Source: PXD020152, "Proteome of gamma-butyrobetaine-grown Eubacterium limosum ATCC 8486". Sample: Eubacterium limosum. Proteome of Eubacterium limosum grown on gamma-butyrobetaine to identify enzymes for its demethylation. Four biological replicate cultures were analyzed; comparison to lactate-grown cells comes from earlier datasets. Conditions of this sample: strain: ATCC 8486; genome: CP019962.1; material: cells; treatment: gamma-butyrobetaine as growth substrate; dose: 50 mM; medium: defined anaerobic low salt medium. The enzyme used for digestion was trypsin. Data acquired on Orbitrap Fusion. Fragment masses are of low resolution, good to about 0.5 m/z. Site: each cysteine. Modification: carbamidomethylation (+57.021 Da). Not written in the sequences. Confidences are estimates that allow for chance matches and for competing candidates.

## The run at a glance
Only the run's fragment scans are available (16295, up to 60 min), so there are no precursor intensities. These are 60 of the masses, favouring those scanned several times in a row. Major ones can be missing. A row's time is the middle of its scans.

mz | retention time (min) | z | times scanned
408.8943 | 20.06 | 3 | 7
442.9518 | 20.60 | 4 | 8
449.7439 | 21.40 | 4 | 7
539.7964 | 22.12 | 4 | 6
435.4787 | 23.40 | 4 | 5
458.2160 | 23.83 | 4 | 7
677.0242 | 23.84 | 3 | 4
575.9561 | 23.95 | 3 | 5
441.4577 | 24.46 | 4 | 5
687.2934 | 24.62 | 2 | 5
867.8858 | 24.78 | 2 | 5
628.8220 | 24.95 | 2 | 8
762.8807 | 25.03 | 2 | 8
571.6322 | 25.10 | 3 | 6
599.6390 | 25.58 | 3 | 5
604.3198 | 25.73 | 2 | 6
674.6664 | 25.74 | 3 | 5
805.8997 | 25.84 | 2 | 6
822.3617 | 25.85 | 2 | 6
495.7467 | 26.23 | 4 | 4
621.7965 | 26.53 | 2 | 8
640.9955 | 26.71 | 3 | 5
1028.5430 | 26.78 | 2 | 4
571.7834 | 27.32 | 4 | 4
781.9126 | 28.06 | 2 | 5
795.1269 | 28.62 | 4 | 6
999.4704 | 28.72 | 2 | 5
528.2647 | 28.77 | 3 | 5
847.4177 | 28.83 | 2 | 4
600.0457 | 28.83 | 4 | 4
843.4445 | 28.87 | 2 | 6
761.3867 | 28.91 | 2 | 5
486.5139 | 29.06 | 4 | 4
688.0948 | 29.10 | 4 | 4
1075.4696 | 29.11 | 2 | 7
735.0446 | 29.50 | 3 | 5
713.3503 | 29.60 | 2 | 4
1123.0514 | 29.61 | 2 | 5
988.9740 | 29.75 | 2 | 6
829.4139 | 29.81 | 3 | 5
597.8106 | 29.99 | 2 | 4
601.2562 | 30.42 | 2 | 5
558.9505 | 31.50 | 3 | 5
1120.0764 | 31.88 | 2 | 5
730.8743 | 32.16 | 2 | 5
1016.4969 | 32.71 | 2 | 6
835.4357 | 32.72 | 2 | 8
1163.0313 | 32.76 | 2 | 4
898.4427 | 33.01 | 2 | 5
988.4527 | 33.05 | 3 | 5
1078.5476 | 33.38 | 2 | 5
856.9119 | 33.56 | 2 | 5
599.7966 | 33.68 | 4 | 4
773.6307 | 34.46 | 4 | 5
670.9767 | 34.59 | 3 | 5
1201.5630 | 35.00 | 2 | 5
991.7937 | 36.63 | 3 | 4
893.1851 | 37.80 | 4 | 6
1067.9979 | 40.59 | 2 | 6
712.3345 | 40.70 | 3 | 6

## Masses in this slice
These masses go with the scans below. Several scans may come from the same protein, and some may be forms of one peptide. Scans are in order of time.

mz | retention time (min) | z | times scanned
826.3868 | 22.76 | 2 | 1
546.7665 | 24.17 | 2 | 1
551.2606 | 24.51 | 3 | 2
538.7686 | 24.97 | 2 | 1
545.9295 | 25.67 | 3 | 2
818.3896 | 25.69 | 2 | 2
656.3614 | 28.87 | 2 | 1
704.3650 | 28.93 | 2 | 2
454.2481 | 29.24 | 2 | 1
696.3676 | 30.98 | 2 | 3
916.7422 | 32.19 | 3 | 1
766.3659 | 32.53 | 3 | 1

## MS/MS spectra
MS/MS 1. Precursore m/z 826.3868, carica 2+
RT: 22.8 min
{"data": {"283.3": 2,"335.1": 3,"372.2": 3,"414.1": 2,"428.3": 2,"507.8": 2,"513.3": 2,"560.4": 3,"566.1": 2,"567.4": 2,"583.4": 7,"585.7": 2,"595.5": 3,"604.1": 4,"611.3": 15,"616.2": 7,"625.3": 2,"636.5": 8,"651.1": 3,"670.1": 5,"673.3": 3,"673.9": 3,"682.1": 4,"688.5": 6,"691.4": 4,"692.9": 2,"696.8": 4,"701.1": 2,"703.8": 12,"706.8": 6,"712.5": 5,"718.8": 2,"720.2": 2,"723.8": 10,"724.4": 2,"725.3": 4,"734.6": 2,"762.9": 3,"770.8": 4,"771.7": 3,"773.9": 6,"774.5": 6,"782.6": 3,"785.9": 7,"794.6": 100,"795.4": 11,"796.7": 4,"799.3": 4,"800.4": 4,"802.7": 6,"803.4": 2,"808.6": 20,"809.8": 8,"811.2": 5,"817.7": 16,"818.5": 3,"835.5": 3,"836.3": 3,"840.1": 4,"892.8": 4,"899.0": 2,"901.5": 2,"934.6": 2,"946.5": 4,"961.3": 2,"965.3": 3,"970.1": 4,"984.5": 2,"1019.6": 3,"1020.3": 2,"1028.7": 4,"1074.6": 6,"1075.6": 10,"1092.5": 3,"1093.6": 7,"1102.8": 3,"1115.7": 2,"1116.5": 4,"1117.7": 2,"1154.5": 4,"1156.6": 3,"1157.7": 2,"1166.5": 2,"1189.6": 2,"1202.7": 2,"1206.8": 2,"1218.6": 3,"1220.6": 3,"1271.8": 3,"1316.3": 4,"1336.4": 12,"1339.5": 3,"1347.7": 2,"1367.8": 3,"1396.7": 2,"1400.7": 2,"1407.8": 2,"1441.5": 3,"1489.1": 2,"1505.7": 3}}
Fragment ions: y6 (706.8) | b5 (560.4) | b9 (1093.6) | b10 +L (1206.8) | y12-H2O 2+ (723.8) | b9-H2O (1075.6)
Plausible peptides:
#1 GMQDKQEEM(ox)LEAVK, 99%

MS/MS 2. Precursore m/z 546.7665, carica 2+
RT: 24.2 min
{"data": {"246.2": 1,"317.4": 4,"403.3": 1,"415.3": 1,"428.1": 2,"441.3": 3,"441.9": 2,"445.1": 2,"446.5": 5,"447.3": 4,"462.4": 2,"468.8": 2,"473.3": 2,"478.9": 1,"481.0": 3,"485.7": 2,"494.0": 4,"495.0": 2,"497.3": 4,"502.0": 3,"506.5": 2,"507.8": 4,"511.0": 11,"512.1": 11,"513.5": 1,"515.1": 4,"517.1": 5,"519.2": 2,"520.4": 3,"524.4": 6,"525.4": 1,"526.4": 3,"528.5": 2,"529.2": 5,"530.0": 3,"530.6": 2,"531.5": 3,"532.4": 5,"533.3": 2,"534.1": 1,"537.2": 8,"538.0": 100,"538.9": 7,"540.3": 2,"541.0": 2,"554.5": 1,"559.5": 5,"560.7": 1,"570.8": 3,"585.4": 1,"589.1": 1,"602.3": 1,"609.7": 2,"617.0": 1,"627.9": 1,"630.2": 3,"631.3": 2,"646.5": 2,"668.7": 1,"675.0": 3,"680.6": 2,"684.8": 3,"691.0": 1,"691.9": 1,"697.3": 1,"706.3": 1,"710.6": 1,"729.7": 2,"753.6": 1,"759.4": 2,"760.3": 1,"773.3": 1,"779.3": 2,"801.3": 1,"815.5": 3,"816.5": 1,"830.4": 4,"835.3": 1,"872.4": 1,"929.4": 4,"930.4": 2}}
Fragment ions: y3 +AVK (317.4) | y4 +E (446.5) | y5 +L (559.5) | b7-NH3 (830.4) | p-H2O 2+ (538.0)
Plausible peptides:
#1 QEEM(ox)LEAVK, 98%

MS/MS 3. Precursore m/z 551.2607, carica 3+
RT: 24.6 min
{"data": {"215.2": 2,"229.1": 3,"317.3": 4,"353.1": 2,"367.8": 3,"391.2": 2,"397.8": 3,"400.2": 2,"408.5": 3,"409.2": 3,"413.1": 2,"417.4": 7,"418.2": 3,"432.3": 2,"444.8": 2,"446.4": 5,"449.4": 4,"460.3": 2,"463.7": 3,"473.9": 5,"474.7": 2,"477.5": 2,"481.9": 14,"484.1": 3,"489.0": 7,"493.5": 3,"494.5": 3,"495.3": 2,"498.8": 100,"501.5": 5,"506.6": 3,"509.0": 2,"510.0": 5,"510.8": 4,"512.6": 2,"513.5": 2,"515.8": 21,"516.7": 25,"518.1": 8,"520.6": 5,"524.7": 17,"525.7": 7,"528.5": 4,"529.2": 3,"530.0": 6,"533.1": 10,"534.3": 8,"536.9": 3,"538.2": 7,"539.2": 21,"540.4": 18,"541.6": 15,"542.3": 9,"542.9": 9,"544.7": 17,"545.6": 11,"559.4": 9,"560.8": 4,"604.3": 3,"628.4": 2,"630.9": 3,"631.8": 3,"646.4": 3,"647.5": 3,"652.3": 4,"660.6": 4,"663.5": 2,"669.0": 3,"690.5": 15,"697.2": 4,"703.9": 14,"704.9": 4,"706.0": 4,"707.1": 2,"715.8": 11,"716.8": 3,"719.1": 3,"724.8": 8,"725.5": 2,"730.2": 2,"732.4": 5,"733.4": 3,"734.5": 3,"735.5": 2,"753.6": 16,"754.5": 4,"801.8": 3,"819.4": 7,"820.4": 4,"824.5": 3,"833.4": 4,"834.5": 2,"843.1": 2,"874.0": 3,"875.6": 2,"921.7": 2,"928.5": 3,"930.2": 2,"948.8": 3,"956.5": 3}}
Fragment ions: y5 (559.4) | y6 +M (690.5) | y7 +E (819.4) | y9 2+ +QE (539.2) | y12 2+ +QDK (724.8) | b7 (833.4) | b8 2+ +E (481.9) | b12 2+ (703.9) | b13 2+ +V (753.6) | y5-NH3 (542.3) | y7 isotope (820.4) | b7 isotope (834.5)
Plausible peptides:
#1 GM(ox)QDKQEEMLEAVK, 80%
#2 GMQDKQEEM(ox)LEAVK, 15%
Same sequence; the site is what is uncertain.

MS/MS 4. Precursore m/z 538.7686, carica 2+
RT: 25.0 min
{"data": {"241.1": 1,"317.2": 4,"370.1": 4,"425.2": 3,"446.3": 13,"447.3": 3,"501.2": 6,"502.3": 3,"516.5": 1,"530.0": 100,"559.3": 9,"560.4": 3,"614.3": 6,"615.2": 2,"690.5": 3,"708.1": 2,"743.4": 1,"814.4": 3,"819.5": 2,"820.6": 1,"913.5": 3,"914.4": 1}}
Against scan 2, the neutral mass is about 16.00 Da lighter. The peaks in common include that scan's y3, y4 and y5.
Fragment ions: y3 +AVK (317.2) | y4 +E (446.3) | y5 +L (559.3) | y6 +M (690.5) | y7 +E (819.5) | b2-NH3 (241.1) | b3-NH3 (370.1) | b4-NH3 (501.2) | b5-NH3 (614.3) | b7-NH3 (814.4) | b8-NH3 (913.5) | p-H2O 2+ (530.0) | y4 isotope (447.3) | b4-NH3 isotope (502.3) | y5 isotope (560.4) | b5-NH3 isotope (615.2) | y7 isotope (820.6) | b8-NH3 isotope (914.4)
Plausible peptides:
#1 QEEMLEAVK, 99%

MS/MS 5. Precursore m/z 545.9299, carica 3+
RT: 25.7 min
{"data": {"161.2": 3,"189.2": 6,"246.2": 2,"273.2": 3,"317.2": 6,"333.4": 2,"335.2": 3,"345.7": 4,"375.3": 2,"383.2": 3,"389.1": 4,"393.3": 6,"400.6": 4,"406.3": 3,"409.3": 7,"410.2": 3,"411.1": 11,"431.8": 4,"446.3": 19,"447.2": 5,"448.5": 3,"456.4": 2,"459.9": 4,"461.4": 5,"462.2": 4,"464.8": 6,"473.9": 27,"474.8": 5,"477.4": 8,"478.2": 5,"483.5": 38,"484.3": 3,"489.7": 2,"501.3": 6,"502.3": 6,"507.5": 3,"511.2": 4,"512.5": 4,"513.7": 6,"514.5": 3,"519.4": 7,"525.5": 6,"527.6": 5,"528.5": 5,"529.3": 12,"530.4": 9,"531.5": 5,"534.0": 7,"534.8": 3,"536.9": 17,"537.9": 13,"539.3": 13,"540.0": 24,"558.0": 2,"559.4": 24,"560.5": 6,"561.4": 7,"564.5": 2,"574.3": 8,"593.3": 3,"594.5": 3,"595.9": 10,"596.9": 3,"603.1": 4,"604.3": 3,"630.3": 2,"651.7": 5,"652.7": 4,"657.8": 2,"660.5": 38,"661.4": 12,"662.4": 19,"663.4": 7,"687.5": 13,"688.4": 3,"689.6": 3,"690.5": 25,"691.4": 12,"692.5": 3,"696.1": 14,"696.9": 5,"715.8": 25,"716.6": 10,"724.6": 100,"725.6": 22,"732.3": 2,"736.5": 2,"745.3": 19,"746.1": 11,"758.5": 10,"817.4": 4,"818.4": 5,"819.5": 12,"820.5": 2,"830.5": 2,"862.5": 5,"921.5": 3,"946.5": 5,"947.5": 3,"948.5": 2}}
Compared with scan 4, the neutral mass is about 559.25 Da heavier. Shared peaks include scan 4's y4, y5, y6 and y7.
Fragment ions: y2 +VK (246.2) | y4 +EA (446.3) | y5 +L (559.4) | y6 +M (690.5) | y7 +E (819.5) | y12 2+ (724.6) | y12 3+ (483.5) | b2 +GM (189.2) | b7 (817.4) | b8 +E (946.5) | b8 2+ (473.9) | b10 2+ +ML (595.9) | b12 2+ +EA (696.1) | b13 2+ +V (745.3) | a2 (161.2) | y11 2+ or b11 2+ (660.5) | y4 isotope (447.2) | y6 isotope (691.4) | y7 isotope (820.5) | b8 isotope (947.5)
Plausible peptides:
#1 GMQDKQEEMLEAVK, 99%

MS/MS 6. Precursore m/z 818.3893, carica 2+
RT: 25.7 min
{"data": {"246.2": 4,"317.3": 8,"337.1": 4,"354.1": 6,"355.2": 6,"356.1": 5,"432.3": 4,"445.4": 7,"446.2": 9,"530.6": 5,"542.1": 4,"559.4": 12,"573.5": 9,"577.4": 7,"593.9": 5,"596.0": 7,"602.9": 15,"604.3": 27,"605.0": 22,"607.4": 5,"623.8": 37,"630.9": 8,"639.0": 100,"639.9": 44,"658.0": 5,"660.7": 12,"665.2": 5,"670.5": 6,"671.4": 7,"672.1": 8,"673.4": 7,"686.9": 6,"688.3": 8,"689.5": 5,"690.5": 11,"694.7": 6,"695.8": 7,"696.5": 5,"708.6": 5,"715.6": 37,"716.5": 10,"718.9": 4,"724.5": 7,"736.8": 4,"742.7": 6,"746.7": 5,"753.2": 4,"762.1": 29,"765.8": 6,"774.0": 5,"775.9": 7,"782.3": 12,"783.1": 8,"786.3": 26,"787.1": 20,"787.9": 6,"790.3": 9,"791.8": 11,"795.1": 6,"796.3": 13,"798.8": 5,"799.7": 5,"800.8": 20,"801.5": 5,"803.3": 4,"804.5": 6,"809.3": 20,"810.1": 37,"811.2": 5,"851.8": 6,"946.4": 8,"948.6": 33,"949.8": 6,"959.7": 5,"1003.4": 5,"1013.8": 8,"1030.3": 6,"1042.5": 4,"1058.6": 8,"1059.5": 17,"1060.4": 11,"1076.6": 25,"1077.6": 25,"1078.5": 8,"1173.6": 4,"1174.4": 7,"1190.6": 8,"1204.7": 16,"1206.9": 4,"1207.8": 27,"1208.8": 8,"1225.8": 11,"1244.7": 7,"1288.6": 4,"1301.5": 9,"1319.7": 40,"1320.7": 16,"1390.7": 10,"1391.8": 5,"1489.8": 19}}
Same neutral mass as scan 5, at another charge and at about the same time. The peaks in common include that scan's b8, y2, y4, y5, y6 and y12 2+.
Fragment ions: y2 +VK (246.2) | y4 +EA (446.2) | y5 +L (559.4) | y6 +M (690.5) | y8 +EE (948.6) | y9 +Q (1076.6) | y10 +K (1204.7) | y10 2+ (602.9) | y11 +D (1319.7) | y12 2+ +Q (724.5) | y13 2+ +M (790.3) | b4 (432.3) | b6 +KQ (688.3) | b8 +EE (946.4) | b10 +ML (1190.6) | b12 +EA (1390.7) | b13 +V (1489.8) | y7-H2O (801.5) | y9-H2O (1058.6) | y12-H2O 2+ (715.6) | b6-H2O (670.5) | b6-NH3 (671.4) | b9-H2O (1059.5) | b10-NH3 (1173.6) | y3 or b3 (317.3) | y11 2+ or b11 2+ (660.7) | p-H2O 2+ (809.3) | b9-H2O isotope (1060.4) | y11 isotope (1320.7) | b12 isotope (1391.8)
Plausible peptides:
#1 GMQDKQEEMLEAVK, 99%

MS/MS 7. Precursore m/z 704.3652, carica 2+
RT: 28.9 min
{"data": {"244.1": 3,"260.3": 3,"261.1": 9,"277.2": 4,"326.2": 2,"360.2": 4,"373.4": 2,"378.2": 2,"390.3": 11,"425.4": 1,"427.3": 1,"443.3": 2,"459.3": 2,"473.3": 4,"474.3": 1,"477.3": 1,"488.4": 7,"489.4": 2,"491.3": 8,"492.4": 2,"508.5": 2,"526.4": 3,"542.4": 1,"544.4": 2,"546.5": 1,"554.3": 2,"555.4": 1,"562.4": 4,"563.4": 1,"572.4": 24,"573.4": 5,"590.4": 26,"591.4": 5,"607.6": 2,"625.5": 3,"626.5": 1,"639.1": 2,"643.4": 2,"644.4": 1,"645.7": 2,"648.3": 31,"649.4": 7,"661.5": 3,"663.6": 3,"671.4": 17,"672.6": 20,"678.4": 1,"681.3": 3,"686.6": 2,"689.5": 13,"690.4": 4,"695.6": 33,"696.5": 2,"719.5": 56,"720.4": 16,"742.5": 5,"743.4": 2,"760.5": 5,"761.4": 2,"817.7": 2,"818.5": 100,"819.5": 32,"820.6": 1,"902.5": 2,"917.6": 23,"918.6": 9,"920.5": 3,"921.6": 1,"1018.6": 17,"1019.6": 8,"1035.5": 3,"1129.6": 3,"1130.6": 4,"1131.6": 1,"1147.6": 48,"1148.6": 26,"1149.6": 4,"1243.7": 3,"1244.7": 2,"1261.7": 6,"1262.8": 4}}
Fragment ions: y2 +IK (260.3) | y3 +I (373.4) | y4 +D (488.4) | y5 +C (648.3) | y6 +A (719.5) | y6 2+ (360.2) | y7 +V (818.5) | y8 +V (917.6) | y8 2+ (459.3) | y9 +T (1018.6) | y10 +E (1147.6) | b2 +LM(ox) (261.1) | b3 +E (390.3) | b4 +T (491.3) | b5 +V (590.4) | b6 +V (689.5) | b7 +A (760.5) | b8 +C (920.5) | b9 +D (1035.5) | b10 +I (1148.6) | b11 +I (1261.7) | y10-H2O (1129.6) | b4-H2O (473.3) | b5-H2O (572.4) | b6-H2O (671.4) | b7-H2O (742.5) | b11-H2O (1243.7) | a5 (562.4) | a6 (661.5) | p-H2O 2+ (695.6) | b4-H2O isotope (474.3) | y4 isotope (489.4) | b4 isotope (492.4) | b5-H2O isotope (573.4) | b5 isotope (591.4) | y5 isotope (649.4) | b6 isotope (690.4) | y6 isotope (720.4) | b7-H2O isotope (743.4) | b7 isotope (761.4) | y7 isotope (819.5) | y8 isotope (918.6) | b8 isotope (921.6) | y9 isotope (1019.6) | b10 isotope (1149.6) | b11-H2O isotope (1244.7) | b11 isotope (1262.8)
Plausible peptides:
#1 LM(ox)ETVVACDIIK, 99%

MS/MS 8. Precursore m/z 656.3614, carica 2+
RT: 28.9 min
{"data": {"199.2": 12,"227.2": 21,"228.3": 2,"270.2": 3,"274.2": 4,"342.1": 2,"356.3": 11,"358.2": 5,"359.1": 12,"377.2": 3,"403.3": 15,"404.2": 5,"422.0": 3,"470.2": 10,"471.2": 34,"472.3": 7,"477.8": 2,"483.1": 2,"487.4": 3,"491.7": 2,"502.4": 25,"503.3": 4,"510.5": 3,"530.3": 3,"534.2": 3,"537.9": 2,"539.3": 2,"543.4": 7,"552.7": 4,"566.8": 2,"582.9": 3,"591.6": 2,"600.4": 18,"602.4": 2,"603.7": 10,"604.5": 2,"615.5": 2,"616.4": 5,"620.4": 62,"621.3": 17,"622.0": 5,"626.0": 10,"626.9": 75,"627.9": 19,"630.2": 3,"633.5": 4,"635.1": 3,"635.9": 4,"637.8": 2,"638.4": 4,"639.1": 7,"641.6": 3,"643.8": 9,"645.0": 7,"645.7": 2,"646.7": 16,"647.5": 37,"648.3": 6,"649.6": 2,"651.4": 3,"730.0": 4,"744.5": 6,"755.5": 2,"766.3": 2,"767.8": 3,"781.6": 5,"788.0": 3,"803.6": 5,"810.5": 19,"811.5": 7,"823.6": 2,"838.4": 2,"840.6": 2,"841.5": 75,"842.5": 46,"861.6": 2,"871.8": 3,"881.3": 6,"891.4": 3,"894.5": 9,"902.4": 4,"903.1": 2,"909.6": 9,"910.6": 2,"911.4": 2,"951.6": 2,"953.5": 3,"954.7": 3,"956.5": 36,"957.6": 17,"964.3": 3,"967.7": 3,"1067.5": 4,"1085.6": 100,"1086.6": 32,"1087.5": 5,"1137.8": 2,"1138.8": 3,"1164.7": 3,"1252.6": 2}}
Fragment ions: y2 +VR (274.2) | y3 +E (403.3) | y4 +V (502.4) | y5 +I (615.5) | y6 +E (744.5) | y7 +P (841.5) | y8 +D (956.5) | y9 +E (1085.6) | y9 2+ (543.4) | b2 +IL (227.2) | b3 +E (356.3) | b4 +D (471.2) | b7 +PEI (810.5) | b8 +V (909.6) | y7-H2O (823.6) | y9-H2O (1067.5) | a2 (199.2) | p-H2O 2+ (647.5) | y3 isotope (404.2) | b4 isotope (472.3) | y4 isotope (503.3) | b7 isotope (811.5) | y7 isotope (842.5) | b8 isotope (910.6) | y8 isotope (957.6) | y9 isotope (1086.6)
Plausible peptides:
#1 ILEDPEIVEVR, 99%

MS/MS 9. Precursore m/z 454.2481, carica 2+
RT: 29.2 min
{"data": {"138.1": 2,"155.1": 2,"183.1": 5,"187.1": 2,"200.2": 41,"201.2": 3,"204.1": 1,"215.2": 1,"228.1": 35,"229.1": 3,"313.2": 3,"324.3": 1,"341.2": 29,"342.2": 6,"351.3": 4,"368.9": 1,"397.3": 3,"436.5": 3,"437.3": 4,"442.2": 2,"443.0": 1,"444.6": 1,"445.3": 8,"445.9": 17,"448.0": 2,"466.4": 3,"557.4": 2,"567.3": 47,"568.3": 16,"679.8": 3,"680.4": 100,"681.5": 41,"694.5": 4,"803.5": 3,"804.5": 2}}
Fragment ions: y2 +GK (204.1) | y3 +F (351.3) | y4 +D (466.4) | y5 +T (567.3) | y6 +I (680.4) | y7 2+ +L (397.3) | b2 +NL (228.1) | b3 +I (341.2) | b5 +TD (557.4) | a2 (200.2) | a3 (313.2) | p-H2O 2+ (445.3) | y5 isotope (568.3) | y6 isotope (681.5)
Plausible peptides:
#1 NLITDFGK, 99%

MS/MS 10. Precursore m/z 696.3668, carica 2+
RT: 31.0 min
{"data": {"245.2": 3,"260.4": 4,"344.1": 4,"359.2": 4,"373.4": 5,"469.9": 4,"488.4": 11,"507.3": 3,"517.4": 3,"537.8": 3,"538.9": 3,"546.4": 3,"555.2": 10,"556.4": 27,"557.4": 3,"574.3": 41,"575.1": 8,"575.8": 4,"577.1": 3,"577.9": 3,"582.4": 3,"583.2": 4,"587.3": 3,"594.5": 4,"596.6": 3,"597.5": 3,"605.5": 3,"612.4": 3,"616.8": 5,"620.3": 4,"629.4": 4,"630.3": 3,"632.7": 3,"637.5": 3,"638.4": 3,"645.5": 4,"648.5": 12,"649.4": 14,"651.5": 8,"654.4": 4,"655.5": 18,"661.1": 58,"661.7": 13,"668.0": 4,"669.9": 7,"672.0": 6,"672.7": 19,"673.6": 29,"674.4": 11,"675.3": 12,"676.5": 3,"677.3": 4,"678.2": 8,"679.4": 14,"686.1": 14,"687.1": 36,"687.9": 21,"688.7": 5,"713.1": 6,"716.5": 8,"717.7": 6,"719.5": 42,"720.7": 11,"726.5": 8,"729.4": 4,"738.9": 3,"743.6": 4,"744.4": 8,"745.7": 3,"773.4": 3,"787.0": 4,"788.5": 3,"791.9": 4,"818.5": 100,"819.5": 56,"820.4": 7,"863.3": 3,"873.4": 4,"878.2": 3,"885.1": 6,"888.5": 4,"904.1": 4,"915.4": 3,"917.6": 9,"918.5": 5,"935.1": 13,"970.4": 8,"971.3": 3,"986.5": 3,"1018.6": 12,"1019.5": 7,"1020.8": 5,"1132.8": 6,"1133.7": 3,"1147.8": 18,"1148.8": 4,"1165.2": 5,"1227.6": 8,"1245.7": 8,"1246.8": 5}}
Compared with scan 7, the neutral mass is about 16.00 Da lighter. The peaks in common include that scan's y3, y4, y5, y6, y7, y8, y9 and y10. Shifted by that mass: scan 7's b2 to 245.2, b5 to 574.3, b6 to 673.6, b7 to 744.4, b10 to 1132.8.
Fragment ions: y2 +IK (260.4) | y3 +I (373.4) | y4 +D (488.4) | y5 +C (648.5) | y6 +A (719.5) | y7 +V (818.5) | y8 +V (917.6) | y9 +T (1018.6) | y10 +E (1147.8) | b2 +LM (245.2) | b5 +ETV (574.3) | b6 +V (673.6) | b7 +A (744.4) | b10 +CDI (1132.8) | b11 +I (1245.7) | b5-H2O (556.4) | b6-H2O (655.5) | b7-H2O (726.5) | b11-H2O (1227.6) | a5 (546.4) | p-H2O 2+ (687.1) | b5-H2O isotope (557.4) | b5 isotope (575.1) | b6 isotope (674.4) | y6 isotope (720.7) | y7 isotope (819.5) | y8 isotope (918.5) | b10 isotope (1133.7) | y10 isotope (1148.8) | b11 isotope (1246.8)
Plausible peptides:
#1 LMETVVACDIIK, 99%

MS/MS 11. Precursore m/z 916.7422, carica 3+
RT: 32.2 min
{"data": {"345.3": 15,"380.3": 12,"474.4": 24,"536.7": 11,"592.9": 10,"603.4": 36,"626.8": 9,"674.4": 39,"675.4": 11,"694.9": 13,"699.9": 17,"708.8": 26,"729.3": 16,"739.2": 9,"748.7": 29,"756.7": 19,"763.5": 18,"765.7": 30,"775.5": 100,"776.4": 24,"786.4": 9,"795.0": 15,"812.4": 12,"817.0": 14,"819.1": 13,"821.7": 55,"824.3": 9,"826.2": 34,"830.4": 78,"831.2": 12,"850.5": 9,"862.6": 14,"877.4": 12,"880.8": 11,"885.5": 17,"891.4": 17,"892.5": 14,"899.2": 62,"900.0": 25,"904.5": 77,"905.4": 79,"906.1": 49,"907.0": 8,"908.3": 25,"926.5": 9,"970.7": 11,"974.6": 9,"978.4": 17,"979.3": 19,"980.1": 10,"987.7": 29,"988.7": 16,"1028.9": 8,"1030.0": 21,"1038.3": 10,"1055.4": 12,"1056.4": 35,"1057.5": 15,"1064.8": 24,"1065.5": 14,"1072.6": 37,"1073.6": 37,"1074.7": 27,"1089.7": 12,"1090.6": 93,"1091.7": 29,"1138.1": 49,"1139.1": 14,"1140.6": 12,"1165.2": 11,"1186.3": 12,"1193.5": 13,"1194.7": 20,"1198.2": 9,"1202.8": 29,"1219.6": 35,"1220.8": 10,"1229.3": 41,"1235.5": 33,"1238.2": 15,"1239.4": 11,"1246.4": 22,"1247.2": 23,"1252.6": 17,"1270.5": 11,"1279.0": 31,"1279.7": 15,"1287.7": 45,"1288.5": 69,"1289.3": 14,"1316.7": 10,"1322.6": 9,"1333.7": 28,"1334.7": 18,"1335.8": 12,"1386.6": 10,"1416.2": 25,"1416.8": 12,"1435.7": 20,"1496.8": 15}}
Fragment ions: y3 +AVR (345.3) | y4 +E (474.4) | y5 +E (603.4) | y6 +A (674.4) | y7 +T (775.5) | y8 +E (904.5) | y9 +W (1090.6) | y10 +E (1219.6) | y11 +N (1333.7) | y20 2+ (1246.4) | b10 (1252.6) | b10 2+ (626.8) | b12 2+ +YN (765.7) | b15 2+ +EWE (987.7) | b17 2+ +TA (1073.6) | b18 2+ +E (1138.1) | b19 2+ +E (1202.8) | b20 2+ +A (1238.2) | b21 2+ +V (1287.7) | b20-H2O 2+ (1229.3) | b9-NH3 or y9-H2O (1072.6) | y6 isotope (675.4) | y7 isotope (776.4) | y9 isotope (1091.7) | y11 isotope (1334.7)
Plausible peptides:
#1 QETMKDENLYYNEWETAEEAVR, 99%

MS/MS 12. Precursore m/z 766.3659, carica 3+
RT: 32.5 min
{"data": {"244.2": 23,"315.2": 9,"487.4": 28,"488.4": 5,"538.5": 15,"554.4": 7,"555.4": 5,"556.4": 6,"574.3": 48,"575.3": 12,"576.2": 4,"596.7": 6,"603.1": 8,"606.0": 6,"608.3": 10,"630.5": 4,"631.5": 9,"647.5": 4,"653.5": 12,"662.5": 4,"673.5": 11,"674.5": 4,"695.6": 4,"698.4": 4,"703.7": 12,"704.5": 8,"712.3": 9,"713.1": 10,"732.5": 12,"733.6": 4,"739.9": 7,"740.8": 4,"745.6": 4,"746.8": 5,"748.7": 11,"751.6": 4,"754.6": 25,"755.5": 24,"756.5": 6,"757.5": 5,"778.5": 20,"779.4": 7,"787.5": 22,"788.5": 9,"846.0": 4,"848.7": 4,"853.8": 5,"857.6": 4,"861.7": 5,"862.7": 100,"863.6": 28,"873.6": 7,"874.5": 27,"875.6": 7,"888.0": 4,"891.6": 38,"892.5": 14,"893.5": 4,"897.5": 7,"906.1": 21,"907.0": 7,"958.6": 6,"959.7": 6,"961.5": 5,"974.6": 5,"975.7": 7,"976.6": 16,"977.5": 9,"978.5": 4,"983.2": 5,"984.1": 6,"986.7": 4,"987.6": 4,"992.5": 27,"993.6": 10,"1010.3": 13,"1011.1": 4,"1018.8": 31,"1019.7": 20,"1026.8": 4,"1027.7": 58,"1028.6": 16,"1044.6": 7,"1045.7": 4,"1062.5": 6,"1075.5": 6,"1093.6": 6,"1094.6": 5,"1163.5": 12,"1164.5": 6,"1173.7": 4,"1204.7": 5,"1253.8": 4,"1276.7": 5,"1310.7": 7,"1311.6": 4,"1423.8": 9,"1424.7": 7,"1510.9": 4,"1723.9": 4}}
Fragment ions: y2 +PK (244.2) | y3 +A (315.2) | y5 +N(deam)G (487.4) | y6 +S (574.3) | y7 +V (673.5) | y8 +N (787.5) | y9 +S (874.5) | y11 +GL (1044.6) | y12 +C (1204.7) | y12 2+ (603.1) | y13 2+ +T (653.5) | y19 2+ (976.6) | b5 (608.3) | b7 +GL (778.5) | b8 +L (891.6) | b10 +TT (1093.6) | b11 +C (1253.8) | b12 +G (1310.7) | b13 +L (1423.8) | b13 2+ (712.3) | b16 +SNV (1723.9) | b16 2+ (862.7) | b17 2+ +S (906.1) | b20 2+ +N(deam)GA (1027.7) | y6-H2O (556.4) | y9-NH3 (857.6) | b8-H2O (873.6) | b9-H2O (974.6) | b10-H2O (1075.5) | b13-H2O 2+ or y14 2+ (703.7) | b20-H2O 2+ or y20-NH3 2+ (1018.8) | y5 isotope (488.4) | y6 isotope (575.3) | y7 isotope (674.5) | b7 isotope (779.4) | y8 isotope (788.5) | y9 isotope (875.6) | b8 isotope (892.5) | y11 isotope (1045.7) | b10 isotope (1094.6) | b12 isotope (1311.6) | b13 isotope (1424.7)
Plausible peptides:
#1 MITDM(ox)GLLTTCGLSNVSN(deam)GAPK, 55%
#2 M(ox)ITDMGLLTTCGLSNVSN(deam)GAPK, 40%
Same sequence; the site is what is uncertain.

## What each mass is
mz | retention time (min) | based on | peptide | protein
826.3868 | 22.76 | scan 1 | GMQDKQEEM(ox)LEAVK | acsE
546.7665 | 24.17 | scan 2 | QEEM(ox)LEAVK | acsE
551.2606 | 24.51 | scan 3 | GM(ox)QDKQEEMLEAVK (site uncertain) | acsE
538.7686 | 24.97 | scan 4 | QEEMLEAVK | acsE
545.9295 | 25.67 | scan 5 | GMQDKQEEMLEAVK | acsE
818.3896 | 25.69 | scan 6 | GMQDKQEEMLEAVK | acsE
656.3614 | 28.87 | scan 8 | ILEDPEIVEVR | murE
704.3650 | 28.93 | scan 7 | LM(ox)ETVVACDIIK | acsE
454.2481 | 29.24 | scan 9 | NLITDFGK | pgsA
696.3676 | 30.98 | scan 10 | LMETVVACDIIK | acsE
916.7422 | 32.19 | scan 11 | QETMKDENLYYNEWETAEEAVR | murE
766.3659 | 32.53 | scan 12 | MITDM(ox)GLLTTCGLSNVSN(deam)GAPK (site uncertain) | acsE

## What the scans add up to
- Scans 1, 2, 3, 4, 5, 6, 7, 10 and 12: 4 peptides of Carbon monoxide dehydrogenase (acsE, A0A0U3EME7). These scans cover residues 172-207 and 238-249 of its 261 residues.
- Scans 8 and 11: 2 peptides of UDP-N-acetylmuramoyl-L-alanyl-D-glutamate--L-lysine ligase (murE, A0AAC9QYF2). These scans cover residues 6-16 and 466-487 of its 493 residues.